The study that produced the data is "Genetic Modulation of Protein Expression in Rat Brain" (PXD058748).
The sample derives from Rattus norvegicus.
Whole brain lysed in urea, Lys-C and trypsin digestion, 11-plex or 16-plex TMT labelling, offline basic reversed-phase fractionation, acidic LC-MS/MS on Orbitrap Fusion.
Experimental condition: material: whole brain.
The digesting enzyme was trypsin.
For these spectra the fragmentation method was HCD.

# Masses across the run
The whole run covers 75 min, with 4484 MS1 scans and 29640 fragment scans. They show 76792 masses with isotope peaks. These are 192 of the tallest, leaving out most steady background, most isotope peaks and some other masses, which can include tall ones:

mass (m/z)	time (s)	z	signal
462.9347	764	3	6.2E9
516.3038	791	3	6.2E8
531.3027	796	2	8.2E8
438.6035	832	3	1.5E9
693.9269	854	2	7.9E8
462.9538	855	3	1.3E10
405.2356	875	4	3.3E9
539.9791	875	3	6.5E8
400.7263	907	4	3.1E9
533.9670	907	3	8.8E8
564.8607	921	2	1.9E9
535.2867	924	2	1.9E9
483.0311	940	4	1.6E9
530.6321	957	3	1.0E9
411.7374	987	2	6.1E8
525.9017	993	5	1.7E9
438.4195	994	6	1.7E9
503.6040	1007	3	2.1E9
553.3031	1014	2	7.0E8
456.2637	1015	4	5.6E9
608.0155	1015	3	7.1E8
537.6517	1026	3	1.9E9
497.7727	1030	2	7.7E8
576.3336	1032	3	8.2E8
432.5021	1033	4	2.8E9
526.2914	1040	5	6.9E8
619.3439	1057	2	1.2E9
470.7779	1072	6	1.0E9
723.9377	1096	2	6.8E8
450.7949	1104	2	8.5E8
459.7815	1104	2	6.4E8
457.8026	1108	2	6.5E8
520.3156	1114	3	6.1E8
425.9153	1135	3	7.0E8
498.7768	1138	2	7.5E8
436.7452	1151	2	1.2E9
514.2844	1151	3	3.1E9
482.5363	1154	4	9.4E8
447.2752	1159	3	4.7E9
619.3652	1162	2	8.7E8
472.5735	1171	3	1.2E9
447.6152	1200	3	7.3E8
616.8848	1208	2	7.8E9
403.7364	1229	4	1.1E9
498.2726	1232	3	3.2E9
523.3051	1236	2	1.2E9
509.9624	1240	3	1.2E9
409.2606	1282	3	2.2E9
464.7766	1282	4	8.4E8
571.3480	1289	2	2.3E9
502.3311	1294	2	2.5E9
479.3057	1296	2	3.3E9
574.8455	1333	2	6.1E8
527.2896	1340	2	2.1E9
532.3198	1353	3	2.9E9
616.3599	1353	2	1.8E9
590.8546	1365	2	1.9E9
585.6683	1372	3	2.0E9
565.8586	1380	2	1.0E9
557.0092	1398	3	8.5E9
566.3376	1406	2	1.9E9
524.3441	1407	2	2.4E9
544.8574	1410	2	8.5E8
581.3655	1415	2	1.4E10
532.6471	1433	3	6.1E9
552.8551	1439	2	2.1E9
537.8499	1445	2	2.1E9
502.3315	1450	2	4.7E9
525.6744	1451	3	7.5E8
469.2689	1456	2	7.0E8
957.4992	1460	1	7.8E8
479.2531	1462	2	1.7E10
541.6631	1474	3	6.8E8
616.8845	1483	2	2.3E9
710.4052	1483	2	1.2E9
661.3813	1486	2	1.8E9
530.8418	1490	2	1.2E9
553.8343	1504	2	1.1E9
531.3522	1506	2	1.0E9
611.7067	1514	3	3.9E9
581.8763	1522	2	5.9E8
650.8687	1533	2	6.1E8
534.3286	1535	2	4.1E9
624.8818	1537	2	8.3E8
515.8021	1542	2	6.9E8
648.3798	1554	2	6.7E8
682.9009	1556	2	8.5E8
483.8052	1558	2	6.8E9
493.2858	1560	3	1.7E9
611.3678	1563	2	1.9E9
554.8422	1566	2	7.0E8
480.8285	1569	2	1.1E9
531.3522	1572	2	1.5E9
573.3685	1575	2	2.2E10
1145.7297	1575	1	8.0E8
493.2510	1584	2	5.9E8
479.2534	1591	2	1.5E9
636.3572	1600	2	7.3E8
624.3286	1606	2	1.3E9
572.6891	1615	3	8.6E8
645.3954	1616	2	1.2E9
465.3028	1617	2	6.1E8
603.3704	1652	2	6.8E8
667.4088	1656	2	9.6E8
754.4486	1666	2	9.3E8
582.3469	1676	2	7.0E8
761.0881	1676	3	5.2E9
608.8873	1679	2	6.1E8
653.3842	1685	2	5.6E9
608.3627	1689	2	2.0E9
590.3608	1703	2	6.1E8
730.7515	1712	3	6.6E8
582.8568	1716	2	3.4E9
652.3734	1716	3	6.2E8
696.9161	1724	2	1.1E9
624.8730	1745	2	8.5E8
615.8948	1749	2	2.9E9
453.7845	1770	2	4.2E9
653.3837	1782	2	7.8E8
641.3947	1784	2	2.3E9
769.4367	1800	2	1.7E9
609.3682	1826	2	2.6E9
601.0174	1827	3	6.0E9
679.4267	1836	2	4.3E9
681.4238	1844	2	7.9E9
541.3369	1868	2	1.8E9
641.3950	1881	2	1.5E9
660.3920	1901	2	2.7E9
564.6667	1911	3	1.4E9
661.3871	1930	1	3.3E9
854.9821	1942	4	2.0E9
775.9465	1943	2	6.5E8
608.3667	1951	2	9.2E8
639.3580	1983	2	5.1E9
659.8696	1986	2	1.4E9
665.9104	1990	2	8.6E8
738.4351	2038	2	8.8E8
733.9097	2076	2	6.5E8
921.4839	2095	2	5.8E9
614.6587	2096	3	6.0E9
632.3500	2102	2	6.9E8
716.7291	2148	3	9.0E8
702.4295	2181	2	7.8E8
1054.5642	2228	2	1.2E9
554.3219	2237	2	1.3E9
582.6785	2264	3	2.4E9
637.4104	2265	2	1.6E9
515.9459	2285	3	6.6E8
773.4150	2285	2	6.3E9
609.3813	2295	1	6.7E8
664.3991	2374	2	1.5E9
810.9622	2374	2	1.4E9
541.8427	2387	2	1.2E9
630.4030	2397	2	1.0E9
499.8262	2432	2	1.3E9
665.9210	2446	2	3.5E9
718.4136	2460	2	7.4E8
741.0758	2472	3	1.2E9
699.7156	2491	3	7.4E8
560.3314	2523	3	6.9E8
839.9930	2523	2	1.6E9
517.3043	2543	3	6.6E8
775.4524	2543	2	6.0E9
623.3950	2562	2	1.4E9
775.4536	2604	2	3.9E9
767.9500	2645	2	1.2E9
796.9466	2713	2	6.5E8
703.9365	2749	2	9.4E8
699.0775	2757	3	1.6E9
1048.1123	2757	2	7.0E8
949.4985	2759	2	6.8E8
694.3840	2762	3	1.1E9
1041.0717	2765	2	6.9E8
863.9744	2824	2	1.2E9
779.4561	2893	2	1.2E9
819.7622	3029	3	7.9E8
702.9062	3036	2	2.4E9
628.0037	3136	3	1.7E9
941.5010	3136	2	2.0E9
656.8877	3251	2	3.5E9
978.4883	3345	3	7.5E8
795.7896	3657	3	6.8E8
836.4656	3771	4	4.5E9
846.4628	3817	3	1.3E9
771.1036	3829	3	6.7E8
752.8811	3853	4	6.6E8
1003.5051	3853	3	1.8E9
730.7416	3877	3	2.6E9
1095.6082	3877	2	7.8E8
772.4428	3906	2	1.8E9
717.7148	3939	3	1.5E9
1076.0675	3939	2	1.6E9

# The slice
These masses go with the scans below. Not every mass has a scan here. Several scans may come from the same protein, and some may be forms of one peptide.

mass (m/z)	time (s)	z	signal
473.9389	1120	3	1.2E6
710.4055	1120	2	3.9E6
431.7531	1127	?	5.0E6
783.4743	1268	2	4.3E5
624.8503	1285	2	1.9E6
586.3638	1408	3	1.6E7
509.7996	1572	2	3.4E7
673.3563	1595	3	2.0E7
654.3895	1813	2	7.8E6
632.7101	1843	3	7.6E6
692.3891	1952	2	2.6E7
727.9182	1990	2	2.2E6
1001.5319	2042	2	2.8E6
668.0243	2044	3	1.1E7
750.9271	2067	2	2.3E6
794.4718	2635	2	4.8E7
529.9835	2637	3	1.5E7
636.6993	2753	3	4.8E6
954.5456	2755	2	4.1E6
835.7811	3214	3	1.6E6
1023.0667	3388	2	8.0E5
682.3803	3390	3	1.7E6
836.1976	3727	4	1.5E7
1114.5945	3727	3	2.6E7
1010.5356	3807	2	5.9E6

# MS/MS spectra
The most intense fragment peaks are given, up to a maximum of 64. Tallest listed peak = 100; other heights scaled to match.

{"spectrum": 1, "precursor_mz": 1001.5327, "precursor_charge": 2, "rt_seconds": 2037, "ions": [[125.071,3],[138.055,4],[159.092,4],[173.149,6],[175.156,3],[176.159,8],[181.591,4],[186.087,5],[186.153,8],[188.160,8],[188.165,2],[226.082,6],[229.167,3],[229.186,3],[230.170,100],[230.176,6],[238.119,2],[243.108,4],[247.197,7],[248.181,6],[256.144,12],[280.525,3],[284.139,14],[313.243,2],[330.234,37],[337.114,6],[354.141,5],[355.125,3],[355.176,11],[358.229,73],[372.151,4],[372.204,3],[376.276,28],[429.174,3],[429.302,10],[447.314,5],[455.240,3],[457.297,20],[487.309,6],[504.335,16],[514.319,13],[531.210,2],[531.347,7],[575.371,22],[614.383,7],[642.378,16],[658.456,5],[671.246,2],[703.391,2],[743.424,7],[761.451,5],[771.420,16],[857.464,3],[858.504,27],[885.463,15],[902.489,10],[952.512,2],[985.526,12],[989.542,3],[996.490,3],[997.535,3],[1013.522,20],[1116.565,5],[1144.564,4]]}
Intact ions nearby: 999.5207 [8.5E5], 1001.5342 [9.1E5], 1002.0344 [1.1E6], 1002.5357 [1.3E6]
Rank 1: [TMT6plex]-QVGQENQMPWAQK[TMT6plex], 99%
Identified fragments:
- imm. W, 159.092
- GQ internal, 186.087
- intact tag, 230.170
- NQ internal, 243.108
- PW-CO internal, 256.144
- PW internal, 284.139
- a1, 330.234
- QEN-H2O internal, 354.141
- PWA internal, 355.176
- b1, 358.229
- QEN internal, 372.151
- y1, 376.276
- GQEN internal, 429.174
- a2, 429.302
- b2, 457.297
- y2-NH3, 487.309
- y2, 504.335
- b3, 514.319
- y3, 575.371
- a4, 614.383
- b4, 642.378
- a5, 743.424
- y4, 761.451
- b5, 771.420
- a6, 857.464
- y5, 858.504
- b6, 885.463
- a7, 985.526
- y6, 989.542
- b7-NH3, 996.490
- b7, 1013.522
- a8, 1116.565
- b8, 1144.564

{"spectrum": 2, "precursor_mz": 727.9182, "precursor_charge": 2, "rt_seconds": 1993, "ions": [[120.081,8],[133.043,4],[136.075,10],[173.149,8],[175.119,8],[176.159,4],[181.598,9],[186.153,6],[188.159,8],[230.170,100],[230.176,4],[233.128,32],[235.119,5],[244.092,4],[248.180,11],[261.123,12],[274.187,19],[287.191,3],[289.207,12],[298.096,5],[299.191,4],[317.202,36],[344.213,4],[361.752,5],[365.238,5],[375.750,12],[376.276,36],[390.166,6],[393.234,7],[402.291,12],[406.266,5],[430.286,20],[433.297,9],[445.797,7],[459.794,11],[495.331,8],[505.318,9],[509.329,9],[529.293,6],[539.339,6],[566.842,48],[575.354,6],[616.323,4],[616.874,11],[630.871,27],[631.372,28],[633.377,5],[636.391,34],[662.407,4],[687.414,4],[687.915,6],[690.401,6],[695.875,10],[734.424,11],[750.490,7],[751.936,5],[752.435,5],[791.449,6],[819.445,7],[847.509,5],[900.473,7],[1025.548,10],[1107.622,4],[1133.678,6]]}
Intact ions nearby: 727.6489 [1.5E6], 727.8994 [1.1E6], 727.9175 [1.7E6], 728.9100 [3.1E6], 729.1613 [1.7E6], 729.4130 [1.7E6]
Rank 1: [TMT6plex]-SLPYEPYK[TMT6plex], 99%
Identified fragments:
- imm. Y, 136.075
- intact tag, 230.170
- a1, 289.207
- b1, 317.202
- y1, 376.276
- PYE internal, 390.166
- a2, 402.291
- b2, 430.286
- b3-H2O, 509.329
- y2, 539.339
- y3, 636.391
- a4, 662.407
- b4, 690.401
- a5, 791.449
- b5, 819.445
- y6, 1025.548

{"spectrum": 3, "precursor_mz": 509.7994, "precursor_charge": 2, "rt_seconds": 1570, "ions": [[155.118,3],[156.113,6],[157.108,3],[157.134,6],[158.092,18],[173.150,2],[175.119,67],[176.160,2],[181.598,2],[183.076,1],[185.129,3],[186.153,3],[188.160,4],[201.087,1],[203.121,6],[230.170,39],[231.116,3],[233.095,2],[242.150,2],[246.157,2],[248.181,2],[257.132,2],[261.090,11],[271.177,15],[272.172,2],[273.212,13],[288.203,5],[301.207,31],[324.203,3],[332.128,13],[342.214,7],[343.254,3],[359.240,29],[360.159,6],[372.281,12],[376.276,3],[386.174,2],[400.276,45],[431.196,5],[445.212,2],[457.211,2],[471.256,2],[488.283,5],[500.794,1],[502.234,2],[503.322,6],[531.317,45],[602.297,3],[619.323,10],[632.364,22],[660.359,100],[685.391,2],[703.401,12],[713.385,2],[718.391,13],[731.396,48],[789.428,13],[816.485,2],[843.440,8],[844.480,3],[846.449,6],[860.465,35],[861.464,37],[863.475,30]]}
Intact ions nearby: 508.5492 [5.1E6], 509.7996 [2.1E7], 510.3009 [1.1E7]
Rank 1: [TMT6plex]-AVMEALR, 99%
Identified fragments:
- y1-H2O, 157.108
- AL-CO internal, 157.134
- y1-NH3, 158.092
- y1, 175.119
- EA-H2O internal, 183.076
- AL internal, 185.129
- EA internal, 201.087
- VM-CO internal, 203.121
- intact tag, 230.170
- VM internal, 231.116
- ME-CO internal, 233.095
- ME internal, 261.090
- y2-NH3, 271.177
- a1, 273.212
- y2, 288.203
- b1, 301.207
- MEA internal, 332.128
- y3-NH3, 342.214
- y3, 359.240
- VME internal, 360.159
- a2, 372.281
- b2, 400.276
- VMEA internal, 431.196
- MEAL internal, 445.212
- y4-NH3, 471.256
- y4, 488.283
- p-H2O++, 500.794
- a3, 503.322
- b3, 531.317
- y5-NH3, 602.297
- y5, 619.323
- a4, 632.364
- b4, 660.359
- a5, 703.401
- b5-H2O, 713.385
- y6, 718.391
- b5, 731.396
- a6, 816.485
- b6, 844.480

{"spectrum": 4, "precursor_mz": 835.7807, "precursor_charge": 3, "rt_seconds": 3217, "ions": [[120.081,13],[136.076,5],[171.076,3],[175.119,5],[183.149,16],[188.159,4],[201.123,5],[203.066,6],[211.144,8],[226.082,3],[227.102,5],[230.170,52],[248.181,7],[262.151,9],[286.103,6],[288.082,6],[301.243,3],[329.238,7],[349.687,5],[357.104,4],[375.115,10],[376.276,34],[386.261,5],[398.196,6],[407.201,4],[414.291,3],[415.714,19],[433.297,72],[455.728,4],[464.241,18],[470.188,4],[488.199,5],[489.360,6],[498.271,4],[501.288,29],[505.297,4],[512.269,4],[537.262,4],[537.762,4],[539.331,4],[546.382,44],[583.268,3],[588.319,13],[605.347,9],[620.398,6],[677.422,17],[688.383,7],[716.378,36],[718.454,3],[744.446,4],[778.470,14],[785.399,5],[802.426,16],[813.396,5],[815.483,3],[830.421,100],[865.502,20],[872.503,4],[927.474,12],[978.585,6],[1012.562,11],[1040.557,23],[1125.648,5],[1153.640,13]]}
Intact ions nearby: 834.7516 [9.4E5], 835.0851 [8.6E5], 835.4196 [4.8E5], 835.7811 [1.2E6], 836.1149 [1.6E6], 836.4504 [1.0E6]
Rank 1: [TMT6plex]-VGDSQNPLLSDGDLSTMIGK[TMT6plex], 99%
Identified fragments:
- PL-CO internal, 183.149
- LS internal, 201.123
- DS internal, 203.066
- PL internal, 211.144
- intact tag, 230.170
- DGD internal, 288.082
- a1, 301.243
- b1, 329.238
- SDGD internal, 375.115
- y1, 376.276
- b2, 386.261
- y2, 433.297
- b3, 501.288
- y3, 546.382
- b4, 588.319
- y4, 677.422
- a5, 688.383
- b5, 716.378
- y5, 778.470
- a6, 802.426
- b6-NH3, 813.396
- b6, 830.421
- y6, 865.502
- b7, 927.474
- y7, 978.585
- a8, 1012.562
- b8, 1040.557
- a9, 1125.648
- b9, 1153.640

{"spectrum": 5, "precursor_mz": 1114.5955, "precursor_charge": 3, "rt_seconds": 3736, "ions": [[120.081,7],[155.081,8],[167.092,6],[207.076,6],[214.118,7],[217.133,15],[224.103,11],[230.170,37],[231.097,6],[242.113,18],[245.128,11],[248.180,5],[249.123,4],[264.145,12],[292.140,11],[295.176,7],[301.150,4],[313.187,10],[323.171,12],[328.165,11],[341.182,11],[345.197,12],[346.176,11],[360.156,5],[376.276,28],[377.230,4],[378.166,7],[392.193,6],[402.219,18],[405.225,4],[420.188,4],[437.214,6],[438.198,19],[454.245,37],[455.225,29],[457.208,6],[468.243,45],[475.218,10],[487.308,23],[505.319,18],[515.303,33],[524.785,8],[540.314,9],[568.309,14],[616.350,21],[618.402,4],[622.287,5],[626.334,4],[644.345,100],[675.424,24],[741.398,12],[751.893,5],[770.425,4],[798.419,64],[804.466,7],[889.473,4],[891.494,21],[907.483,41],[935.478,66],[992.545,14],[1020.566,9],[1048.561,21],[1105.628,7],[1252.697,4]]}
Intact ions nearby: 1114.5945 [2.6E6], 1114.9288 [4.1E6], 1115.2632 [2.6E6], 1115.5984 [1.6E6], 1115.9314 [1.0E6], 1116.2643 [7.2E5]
Rank 1: [TMT6plex]-DGIEPGHIPGSVNIPFTEFLTSEGLEK[TMT6plex], 99%
Identified fragments:
- imm. F, 120.081
- PG internal, 155.081
- VN internal, 214.118
- PF-CO internal, 217.133
- PGS-H2O internal, 224.103
- intact tag, 230.170
- TE internal, 231.097
- PGS internal, 242.113
- PF internal, 245.128
- FT internal, 249.123
- PGH internal, 292.140
- SVN internal, 301.150
- PFT-H2O internal, 328.165
- PGSV internal, 341.182
- b1, 345.197
- PFT internal, 346.176
- FTE-H2O internal, 360.156
- y1, 376.276
- FTE internal, 378.166
- b2, 402.219
- PGHI internal, 405.225
- PGSVN internal, 455.225
- b7++, 468.243
- PFTE internal, 475.218
- a3, 487.308
- y2, 505.319
- b3, 515.303
- b8++, 524.785
- PGSVNI internal, 568.309
- a4, 616.350
- y3, 618.402
- PFTEF internal, 622.287
- b4-H2O, 626.334
- b4, 644.345
- y4, 675.424
- b5, 741.398
- b13++, 751.893
- a6, 770.425
- b6, 798.419
- y5, 804.466
- y6, 891.494
- a7, 907.483
- b7, 935.478
- y7, 992.545
- a8, 1020.566
- b8, 1048.561
- y8, 1105.628
- y9, 1252.697

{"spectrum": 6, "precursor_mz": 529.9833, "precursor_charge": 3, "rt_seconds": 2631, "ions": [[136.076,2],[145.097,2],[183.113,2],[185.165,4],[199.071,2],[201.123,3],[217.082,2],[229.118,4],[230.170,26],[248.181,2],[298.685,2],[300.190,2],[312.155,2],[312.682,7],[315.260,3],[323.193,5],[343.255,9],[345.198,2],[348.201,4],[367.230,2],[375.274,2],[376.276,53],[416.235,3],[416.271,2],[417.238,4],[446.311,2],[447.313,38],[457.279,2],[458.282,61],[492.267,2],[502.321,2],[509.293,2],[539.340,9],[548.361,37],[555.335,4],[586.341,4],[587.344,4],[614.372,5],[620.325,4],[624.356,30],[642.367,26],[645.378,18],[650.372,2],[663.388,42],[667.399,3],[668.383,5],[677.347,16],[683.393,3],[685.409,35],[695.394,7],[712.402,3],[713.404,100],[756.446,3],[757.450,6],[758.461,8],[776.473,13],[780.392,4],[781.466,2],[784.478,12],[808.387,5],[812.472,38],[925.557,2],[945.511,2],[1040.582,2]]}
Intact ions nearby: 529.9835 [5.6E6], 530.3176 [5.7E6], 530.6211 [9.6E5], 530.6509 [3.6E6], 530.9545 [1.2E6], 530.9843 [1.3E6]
Rank 1: [TMT6plex]-LDPSAVLDTAK[TMT6plex], 99%
Identified fragments:
- DT-H2O internal, 199.071
- LD-CO internal, 201.123
- DT internal, 217.082
- LD internal, 229.118
- intact tag, 230.170
- a1, 315.260
- y4-H2O++, 323.193
- b1, 343.255
- y1, 376.276
- y2, 447.313
- b2, 458.282
- y3, 548.361
- b3, 555.335
- a4, 614.372
- b4-H2O, 624.356
- b4, 642.367
- y4-H2O, 645.378
- y4, 663.388
- a5, 685.409
- b5-H2O, 695.394
- b5, 713.404
- y5-H2O, 758.461
- y5, 776.473
- a6, 784.478
- b6, 812.472
- b7, 925.557
- b8, 1040.582

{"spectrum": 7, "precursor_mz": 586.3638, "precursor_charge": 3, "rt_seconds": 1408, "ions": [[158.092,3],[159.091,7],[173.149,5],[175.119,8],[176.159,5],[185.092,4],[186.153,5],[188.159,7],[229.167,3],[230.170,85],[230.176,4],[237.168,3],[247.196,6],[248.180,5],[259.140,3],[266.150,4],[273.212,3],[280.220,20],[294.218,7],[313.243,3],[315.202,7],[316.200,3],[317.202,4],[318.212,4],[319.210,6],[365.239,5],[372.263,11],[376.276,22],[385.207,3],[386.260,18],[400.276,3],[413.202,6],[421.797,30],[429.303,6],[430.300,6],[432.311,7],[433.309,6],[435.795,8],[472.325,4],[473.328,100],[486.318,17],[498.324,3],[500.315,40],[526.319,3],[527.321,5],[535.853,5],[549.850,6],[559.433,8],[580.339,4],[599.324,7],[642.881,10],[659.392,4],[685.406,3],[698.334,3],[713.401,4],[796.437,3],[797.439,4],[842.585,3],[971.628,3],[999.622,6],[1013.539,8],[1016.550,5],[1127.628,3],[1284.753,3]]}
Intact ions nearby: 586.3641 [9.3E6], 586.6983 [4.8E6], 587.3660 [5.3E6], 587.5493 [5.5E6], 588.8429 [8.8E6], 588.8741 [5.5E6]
Rank 1: [TMT6plex]-K[TMT6plex]PSVEVADPK[TMT6plex], 99%
Identified fragments:
- intact tag, 230.170
- y2++, 237.168
- b1++, 294.218
- y1, 376.276
- b3++, 386.260
- PSVE internal, 413.202
- b4++, 435.795
- y2, 473.328
- b5++, 500.315
- b6++, 549.850
- a1, 559.433
- b8++, 642.881
- y4, 659.392
- a5, 971.628
- b5, 999.622
- b8, 1284.753

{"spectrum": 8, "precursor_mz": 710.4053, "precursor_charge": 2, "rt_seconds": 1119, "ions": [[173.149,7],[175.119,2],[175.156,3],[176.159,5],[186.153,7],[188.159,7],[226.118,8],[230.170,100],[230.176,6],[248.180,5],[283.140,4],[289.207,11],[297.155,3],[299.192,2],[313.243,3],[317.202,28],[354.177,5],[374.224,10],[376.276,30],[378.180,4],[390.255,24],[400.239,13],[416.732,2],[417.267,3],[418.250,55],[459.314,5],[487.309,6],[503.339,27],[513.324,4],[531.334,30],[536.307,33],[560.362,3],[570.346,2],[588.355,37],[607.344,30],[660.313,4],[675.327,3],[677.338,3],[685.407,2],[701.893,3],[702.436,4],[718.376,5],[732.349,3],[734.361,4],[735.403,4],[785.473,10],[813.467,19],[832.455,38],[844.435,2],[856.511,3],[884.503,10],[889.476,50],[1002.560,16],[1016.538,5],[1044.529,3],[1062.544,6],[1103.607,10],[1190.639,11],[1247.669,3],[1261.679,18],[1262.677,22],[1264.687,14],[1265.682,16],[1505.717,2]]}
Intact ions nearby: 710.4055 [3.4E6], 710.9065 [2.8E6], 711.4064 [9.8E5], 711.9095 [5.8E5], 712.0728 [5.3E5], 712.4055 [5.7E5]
Rank 1: [TMT6plex]-STLGPQAC[Carbamidomethyl]K[TMT6plex], 99%
Identified fragments:
- PQ internal, 226.118
- intact tag, 230.170
- GPQ internal, 283.140
- a1, 289.207
- PQA internal, 297.155
- b1, 317.202
- GPQA internal, 354.177
- y1, 376.276
- a2, 390.255
- b2-H2O, 400.239
- y5++, 416.732
- b2, 418.250
- a3, 503.339
- b3-H2O, 513.324
- b3, 531.334
- y2, 536.307
- a4, 560.362
- b4-H2O, 570.346
- b4, 588.355
- y3, 607.344
- b5, 685.407
- p-NH3++, 701.893
- y4-NH3, 718.376
- y4, 735.403
- a6, 785.473
- b6, 813.467
- y5, 832.455
- a7, 856.511
- b7, 884.503
- y6, 889.476
- y7, 1002.560
- a8, 1016.538
- b8, 1044.529
- y8, 1103.607

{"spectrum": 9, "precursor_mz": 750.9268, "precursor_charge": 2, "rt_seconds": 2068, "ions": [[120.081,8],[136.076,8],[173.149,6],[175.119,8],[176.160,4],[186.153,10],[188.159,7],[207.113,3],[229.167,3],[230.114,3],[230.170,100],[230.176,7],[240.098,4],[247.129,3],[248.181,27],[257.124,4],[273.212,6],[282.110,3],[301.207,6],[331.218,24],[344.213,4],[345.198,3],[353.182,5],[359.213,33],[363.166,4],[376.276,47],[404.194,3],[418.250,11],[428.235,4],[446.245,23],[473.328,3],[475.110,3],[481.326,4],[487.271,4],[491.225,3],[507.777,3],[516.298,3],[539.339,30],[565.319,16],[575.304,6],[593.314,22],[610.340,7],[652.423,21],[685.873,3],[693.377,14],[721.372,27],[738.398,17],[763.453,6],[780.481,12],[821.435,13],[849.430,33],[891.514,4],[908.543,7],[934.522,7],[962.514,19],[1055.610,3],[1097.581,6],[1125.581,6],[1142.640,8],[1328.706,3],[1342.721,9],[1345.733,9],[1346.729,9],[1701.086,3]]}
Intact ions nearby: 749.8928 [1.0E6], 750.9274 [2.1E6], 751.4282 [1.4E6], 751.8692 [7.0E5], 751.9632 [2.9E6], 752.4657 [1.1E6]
Rank 1: [TMT6plex]-ESFQQLYK[TMT6plex], 99%
Identified fragments:
- imm. F, 120.081
- imm. Y, 136.076
- intact tag, 230.170
- QQ internal, 257.124
- a1, 331.218
- b1, 359.213
- SFQ internal, 363.166
- y1, 376.276
- FQQ internal, 404.194
- a2, 418.250
- b2-H2O, 428.235
- b2, 446.245
- SFQQ internal, 491.225
- y2, 539.339
- a3, 565.319
- b3-H2O, 575.304
- b3, 593.314
- y3, 652.423
- a4, 693.377
- b4, 721.372
- y4-NH3, 763.453
- y4, 780.481
- a5, 821.435
- b5, 849.430
- y5-NH3, 891.514
- y5, 908.543
- a6, 934.522
- b6, 962.514
- y6, 1055.610
- a7, 1097.581
- b7, 1125.581
- y7, 1142.640

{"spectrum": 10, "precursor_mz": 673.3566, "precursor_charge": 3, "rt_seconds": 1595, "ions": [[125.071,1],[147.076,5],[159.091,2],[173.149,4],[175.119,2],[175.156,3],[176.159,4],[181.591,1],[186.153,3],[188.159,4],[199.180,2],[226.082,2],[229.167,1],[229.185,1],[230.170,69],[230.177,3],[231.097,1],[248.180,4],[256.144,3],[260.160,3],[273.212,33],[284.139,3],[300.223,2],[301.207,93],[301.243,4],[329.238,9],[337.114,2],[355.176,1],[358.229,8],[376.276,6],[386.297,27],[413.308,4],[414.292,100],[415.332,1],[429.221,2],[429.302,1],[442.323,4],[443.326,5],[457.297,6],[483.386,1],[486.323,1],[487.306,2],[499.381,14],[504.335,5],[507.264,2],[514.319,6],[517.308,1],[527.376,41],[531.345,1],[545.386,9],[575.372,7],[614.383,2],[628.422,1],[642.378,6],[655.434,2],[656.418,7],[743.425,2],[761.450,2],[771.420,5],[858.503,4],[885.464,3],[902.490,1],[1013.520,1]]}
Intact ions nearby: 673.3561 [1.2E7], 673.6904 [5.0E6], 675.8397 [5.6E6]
Relative to scan 1, the neutral mass is about 16.00 Da heavier. The peaks in common include that scan's b5, b6, b7, y1, y2, y3, y4 and y5.
Rank 1: [TMT6plex]-QVGQENQM[Oxidation]PWAQK[TMT6plex], 90%
Identified fragments:
- imm. W, 159.091
- intact tag, 230.170
- b1, 358.229
- y1, 376.276
- a2, 429.302
- b2, 457.297
- a3, 486.323
- y2-NH3, 487.306
- y2, 504.335
- b3, 514.319
- y3, 575.372
- a4, 614.383
- b4, 642.378
- a5, 743.425
- y4, 761.450
- b5, 771.420
- y5, 858.503
- b6, 885.464
- b7, 1013.520

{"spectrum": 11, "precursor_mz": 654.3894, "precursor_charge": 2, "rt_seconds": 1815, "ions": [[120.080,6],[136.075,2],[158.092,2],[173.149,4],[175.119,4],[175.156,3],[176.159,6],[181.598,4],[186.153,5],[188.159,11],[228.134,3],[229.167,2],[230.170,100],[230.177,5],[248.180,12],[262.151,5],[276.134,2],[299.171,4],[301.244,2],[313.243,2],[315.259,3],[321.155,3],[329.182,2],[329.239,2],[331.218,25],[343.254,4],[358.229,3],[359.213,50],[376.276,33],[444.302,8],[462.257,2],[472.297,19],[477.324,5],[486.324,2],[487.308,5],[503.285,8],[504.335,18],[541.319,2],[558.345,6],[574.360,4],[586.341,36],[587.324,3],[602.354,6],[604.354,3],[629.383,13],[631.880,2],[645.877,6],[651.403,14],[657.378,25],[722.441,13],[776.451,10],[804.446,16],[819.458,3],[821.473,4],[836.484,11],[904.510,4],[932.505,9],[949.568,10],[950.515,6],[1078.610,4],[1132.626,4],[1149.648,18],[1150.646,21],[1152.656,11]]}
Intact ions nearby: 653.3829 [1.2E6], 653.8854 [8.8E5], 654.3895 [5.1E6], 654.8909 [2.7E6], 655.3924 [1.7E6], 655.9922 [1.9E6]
Rank 1: [TMT6plex]-ELNAFQK[TMT6plex], 99%
Identified fragments:
- imm. F, 120.080
- LN internal, 228.134
- intact tag, 230.170
- FQ internal, 276.134
- LNA internal, 299.171
- a1, 331.218
- b1, 359.213
- y1, 376.276
- a2, 444.302
- b2, 472.297
- y2-H2O, 486.324
- y2-NH3, 487.308
- y2, 504.335
- a3, 558.345
- b3, 586.341
- a4, 629.383
- p-NH3++, 645.877
- y3, 651.403
- b4, 657.378
- y4, 722.441
- a5, 776.451
- b5, 804.446
- y5-NH3, 819.458
- y5, 836.484
- a6, 904.510
- b6, 932.505
- y6, 949.568

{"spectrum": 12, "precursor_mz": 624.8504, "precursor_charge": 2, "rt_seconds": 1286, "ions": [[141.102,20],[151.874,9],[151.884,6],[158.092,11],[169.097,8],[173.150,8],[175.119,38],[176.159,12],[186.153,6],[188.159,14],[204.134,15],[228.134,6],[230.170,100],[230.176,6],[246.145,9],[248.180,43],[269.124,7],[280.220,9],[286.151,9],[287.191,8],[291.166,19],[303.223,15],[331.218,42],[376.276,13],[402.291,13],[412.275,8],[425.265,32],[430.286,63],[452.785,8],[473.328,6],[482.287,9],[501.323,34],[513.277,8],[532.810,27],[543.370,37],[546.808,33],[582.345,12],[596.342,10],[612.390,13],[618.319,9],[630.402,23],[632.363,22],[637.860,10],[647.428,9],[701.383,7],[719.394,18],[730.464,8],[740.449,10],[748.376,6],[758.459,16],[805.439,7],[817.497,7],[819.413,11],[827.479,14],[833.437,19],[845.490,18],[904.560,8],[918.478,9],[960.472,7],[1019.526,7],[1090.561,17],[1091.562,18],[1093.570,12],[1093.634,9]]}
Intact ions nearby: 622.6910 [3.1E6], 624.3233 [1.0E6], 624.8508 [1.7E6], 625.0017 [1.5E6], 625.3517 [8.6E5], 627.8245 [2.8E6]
Rank 1: [TMT6plex]-TVAMSNLQR, 99%
Identified fragments:
- y1-NH3, 158.092
- y1, 175.119
- intact tag, 230.170
- y2-NH3, 286.151
- a1, 303.223
- b1, 331.218
- a2, 402.291
- b2-H2O, 412.275
- b2, 430.286
- a3, 473.328
- b3, 501.323
- y4-NH3, 513.277
- b4, 632.363
- b5-H2O, 701.383
- b5, 719.394
- y6, 748.376
- a6, 805.439
- y7, 819.413
- b6, 833.437
- y8, 918.478

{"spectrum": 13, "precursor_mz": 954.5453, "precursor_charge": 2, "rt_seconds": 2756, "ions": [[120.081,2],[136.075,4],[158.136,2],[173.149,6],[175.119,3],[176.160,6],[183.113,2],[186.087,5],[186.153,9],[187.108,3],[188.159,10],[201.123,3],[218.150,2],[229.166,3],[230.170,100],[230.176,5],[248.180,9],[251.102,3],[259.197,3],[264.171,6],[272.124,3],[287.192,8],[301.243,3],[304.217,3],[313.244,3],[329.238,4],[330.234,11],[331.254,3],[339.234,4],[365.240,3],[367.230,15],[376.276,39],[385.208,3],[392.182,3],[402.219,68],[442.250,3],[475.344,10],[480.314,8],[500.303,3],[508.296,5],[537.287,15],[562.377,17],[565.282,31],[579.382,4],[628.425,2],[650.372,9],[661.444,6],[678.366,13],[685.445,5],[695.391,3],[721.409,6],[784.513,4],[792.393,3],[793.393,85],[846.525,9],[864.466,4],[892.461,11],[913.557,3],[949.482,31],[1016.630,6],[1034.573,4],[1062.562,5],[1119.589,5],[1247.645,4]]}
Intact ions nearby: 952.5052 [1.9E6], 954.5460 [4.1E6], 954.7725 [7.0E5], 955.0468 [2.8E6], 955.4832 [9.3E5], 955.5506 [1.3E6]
Rank 1: [TMT6plex]-GDYLDVGIGQVSVK[TMT6plex], 99%
Identified fragments:
- imm. Y, 136.075
- GQ internal, 186.087
- VS internal, 187.108
- intact tag, 230.170
- a1, 259.197
- DVG internal, 272.124
- b1, 287.192
- y1, 376.276
- LDVG internal, 385.208
- DYL internal, 392.182
- b2, 402.219
- y2, 475.344
- y8-NH3++, 500.303
- a3, 537.287
- y3, 562.377
- b3, 565.282
- a4, 650.372
- y4, 661.444
- b4, 678.366
- b5, 793.393
- y6, 846.525
- a6, 864.466
- b6, 892.461
- b7, 949.482
- y8, 1016.630
- a8, 1034.573
- b8, 1062.562
- b9, 1119.589
- b10, 1247.645

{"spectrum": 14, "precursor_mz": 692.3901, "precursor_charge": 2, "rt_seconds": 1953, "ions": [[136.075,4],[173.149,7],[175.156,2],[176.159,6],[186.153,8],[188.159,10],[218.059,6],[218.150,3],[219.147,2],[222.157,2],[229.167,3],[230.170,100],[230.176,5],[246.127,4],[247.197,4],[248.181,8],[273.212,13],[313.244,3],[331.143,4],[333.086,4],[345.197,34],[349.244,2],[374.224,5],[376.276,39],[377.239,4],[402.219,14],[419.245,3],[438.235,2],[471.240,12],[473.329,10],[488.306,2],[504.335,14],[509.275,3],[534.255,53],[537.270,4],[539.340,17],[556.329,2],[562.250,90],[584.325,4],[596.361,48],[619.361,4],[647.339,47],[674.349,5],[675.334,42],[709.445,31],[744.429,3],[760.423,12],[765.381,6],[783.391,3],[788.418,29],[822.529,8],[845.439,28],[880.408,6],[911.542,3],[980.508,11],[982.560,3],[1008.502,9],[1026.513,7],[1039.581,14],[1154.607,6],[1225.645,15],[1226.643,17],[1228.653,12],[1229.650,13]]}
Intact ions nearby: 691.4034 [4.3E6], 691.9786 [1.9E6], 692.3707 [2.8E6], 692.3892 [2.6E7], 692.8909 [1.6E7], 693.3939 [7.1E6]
Rank 1: [TMT6plex]-DGC[Carbamidomethyl]ILGYK[TMT6plex], 99%
Identified fragments:
- imm. Y, 136.075
- GC[Carbamidomethyl] internal, 218.059
- intact tag, 230.170
- GC[Carbamidomethyl]I internal, 331.143
- b1, 345.197
- a2, 374.224
- y1, 376.276
- b2, 402.219
- a3, 534.255
- y2, 539.340
- b3, 562.250
- y3, 596.361
- a4, 647.339
- b4, 675.334
- y4, 709.445
- a5, 760.423
- b5, 788.418
- y5, 822.529
- b6, 845.439
- a7, 980.508
- y6, 982.560
- b7, 1008.502
- y7, 1039.581

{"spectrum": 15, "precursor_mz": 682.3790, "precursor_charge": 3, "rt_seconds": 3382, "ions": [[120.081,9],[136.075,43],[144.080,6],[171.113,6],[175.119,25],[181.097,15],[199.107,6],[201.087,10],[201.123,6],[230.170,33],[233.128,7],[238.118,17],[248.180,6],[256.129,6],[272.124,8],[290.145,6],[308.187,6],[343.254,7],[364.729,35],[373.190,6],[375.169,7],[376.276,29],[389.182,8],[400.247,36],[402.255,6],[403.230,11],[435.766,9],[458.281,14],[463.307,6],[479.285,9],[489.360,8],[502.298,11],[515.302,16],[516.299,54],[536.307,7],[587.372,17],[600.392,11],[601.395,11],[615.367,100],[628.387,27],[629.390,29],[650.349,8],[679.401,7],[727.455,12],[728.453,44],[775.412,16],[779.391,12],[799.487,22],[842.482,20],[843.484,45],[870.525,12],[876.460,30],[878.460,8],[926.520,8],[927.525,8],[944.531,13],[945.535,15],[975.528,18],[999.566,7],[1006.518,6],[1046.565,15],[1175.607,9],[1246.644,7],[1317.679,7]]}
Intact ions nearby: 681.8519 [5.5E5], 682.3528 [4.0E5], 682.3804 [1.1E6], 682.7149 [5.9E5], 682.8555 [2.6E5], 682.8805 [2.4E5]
Rank 1: [TMT6plex]-TANVIAAEAVTC[Carbamidomethyl]LVIDR, 99%
Identified fragments:
- y1, 175.119
- intact tag, 230.170
- AAE internal, 272.124
- y2, 290.145
- C[Carbamidomethyl]LV internal, 373.190
- TC[Carbamidomethyl]L internal, 375.169
- b2, 402.255
- y3, 403.230
- y4, 502.298
- b3, 516.299
- a4, 587.372
- b4, 615.367
- b5, 728.453
- y6, 775.412
- b6, 799.487
- b7, 870.525
- y7, 876.460
- y8, 975.528
- b8, 999.566
- y9, 1046.565
- y10, 1175.607
- y11, 1246.644
- y12, 1317.679

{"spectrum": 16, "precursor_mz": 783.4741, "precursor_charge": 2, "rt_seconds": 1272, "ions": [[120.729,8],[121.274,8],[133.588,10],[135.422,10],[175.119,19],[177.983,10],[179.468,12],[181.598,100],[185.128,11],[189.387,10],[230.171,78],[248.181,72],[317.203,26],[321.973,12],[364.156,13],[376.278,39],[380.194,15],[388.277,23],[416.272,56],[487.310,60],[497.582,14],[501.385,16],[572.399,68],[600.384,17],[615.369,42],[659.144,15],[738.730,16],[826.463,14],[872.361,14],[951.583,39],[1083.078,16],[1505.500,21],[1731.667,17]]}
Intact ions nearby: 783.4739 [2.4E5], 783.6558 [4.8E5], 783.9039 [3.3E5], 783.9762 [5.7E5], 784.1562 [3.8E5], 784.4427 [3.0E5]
Rank 1: [TMT6plex]-SVAQPGGPAPVK[TMT6plex], 99%
Identified fragments:
- intact tag, 230.171
- b1, 317.203
- y1, 376.278
- PGGPA internal, 380.194
- a2, 388.277
- b2, 416.272
- b3, 487.310
- y3, 572.399
- b4, 615.369
- b7, 826.463
- y8, 951.583

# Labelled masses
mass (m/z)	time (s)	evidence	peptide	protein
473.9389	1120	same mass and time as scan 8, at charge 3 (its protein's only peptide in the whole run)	[TMT6plex]-STLGPQAC[Carbamidomethyl]K[TMT6plex]	Arhgef28 (rests on one peptide)
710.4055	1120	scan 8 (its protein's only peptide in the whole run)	[TMT6plex]-STLGPQAC[Carbamidomethyl]K[TMT6plex]	Arhgef28 (rests on one peptide)
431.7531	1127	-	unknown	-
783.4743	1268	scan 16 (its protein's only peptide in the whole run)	[TMT6plex]-SVAQPGGPAPVK[TMT6plex]	Repin1 (rests on one peptide)
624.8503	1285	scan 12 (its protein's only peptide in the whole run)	[TMT6plex]-TVAMSNLQR	Frs3 (rests on one peptide)
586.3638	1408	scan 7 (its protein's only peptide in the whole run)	[TMT6plex]-K[TMT6plex]PSVEVADPK[TMT6plex]	Gabrg1 (rests on one peptide)
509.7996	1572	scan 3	[TMT6plex]-AVMEALR	Lrpprc
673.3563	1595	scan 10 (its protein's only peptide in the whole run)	[TMT6plex]-QVGQENQM[Oxidation]PWAQK[TMT6plex]	Gstz1 (rests on one peptide)
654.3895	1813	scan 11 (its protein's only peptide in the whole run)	[TMT6plex]-ELNAFQK[TMT6plex]	Rhot2 (rests on one peptide)
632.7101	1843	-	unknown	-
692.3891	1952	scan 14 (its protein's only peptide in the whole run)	[TMT6plex]-DGC[Carbamidomethyl]ILGYK[TMT6plex]	Sort1 (rests on one peptide)
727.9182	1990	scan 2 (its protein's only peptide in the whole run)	[TMT6plex]-SLPYEPYK[TMT6plex]	Macir (rests on one peptide)
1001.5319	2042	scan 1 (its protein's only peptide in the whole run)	[TMT6plex]-QVGQENQMPWAQK[TMT6plex]	Gstz1 (rests on one peptide)
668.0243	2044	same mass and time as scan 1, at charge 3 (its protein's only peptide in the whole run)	[TMT6plex]-QVGQENQMPWAQK[TMT6plex]	Gstz1 (rests on one peptide)
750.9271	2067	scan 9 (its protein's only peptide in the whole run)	[TMT6plex]-ESFQQLYK[TMT6plex]	Fbxo11 (rests on one peptide)
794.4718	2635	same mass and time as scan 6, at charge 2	[TMT6plex]-LDPSAVLDTAK[TMT6plex]	Lrpprc
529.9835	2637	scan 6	[TMT6plex]-LDPSAVLDTAK[TMT6plex]	Lrpprc
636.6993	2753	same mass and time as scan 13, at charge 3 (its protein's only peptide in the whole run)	[TMT6plex]-GDYLDVGIGQVSVK[TMT6plex]	Ddhd2 (rests on one peptide)
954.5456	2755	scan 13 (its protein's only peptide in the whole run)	[TMT6plex]-GDYLDVGIGQVSVK[TMT6plex]	Ddhd2 (rests on one peptide)
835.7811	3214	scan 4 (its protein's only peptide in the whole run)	[TMT6plex]-VGDSQNPLLSDGDLSTMIGK[TMT6plex]	Gtf2b (rests on one peptide)
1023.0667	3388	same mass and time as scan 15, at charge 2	[TMT6plex]-TANVIAAEAVTC[Carbamidomethyl]LVIDR	Prkg1
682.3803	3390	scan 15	[TMT6plex]-TANVIAAEAVTC[Carbamidomethyl]LVIDR	Prkg1
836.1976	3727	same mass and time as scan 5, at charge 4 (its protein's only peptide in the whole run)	[TMT6plex]-DGIEPGHIPGSVNIPFTEFLTSEGLEK[TMT6plex]	Mpst (rests on one peptide)
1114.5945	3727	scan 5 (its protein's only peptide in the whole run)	[TMT6plex]-DGIEPGHIPGSVNIPFTEFLTSEGLEK[TMT6plex]	Mpst (rests on one peptide)
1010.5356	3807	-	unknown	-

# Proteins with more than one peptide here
- Scans 3 and 6: 2 peptides of Leucine-rich PPR motif-containing protein, mitochondrial (Lrpprc, Q5SGE0). These scans cover residues 424-430 and 739-749 of its 1392 residues.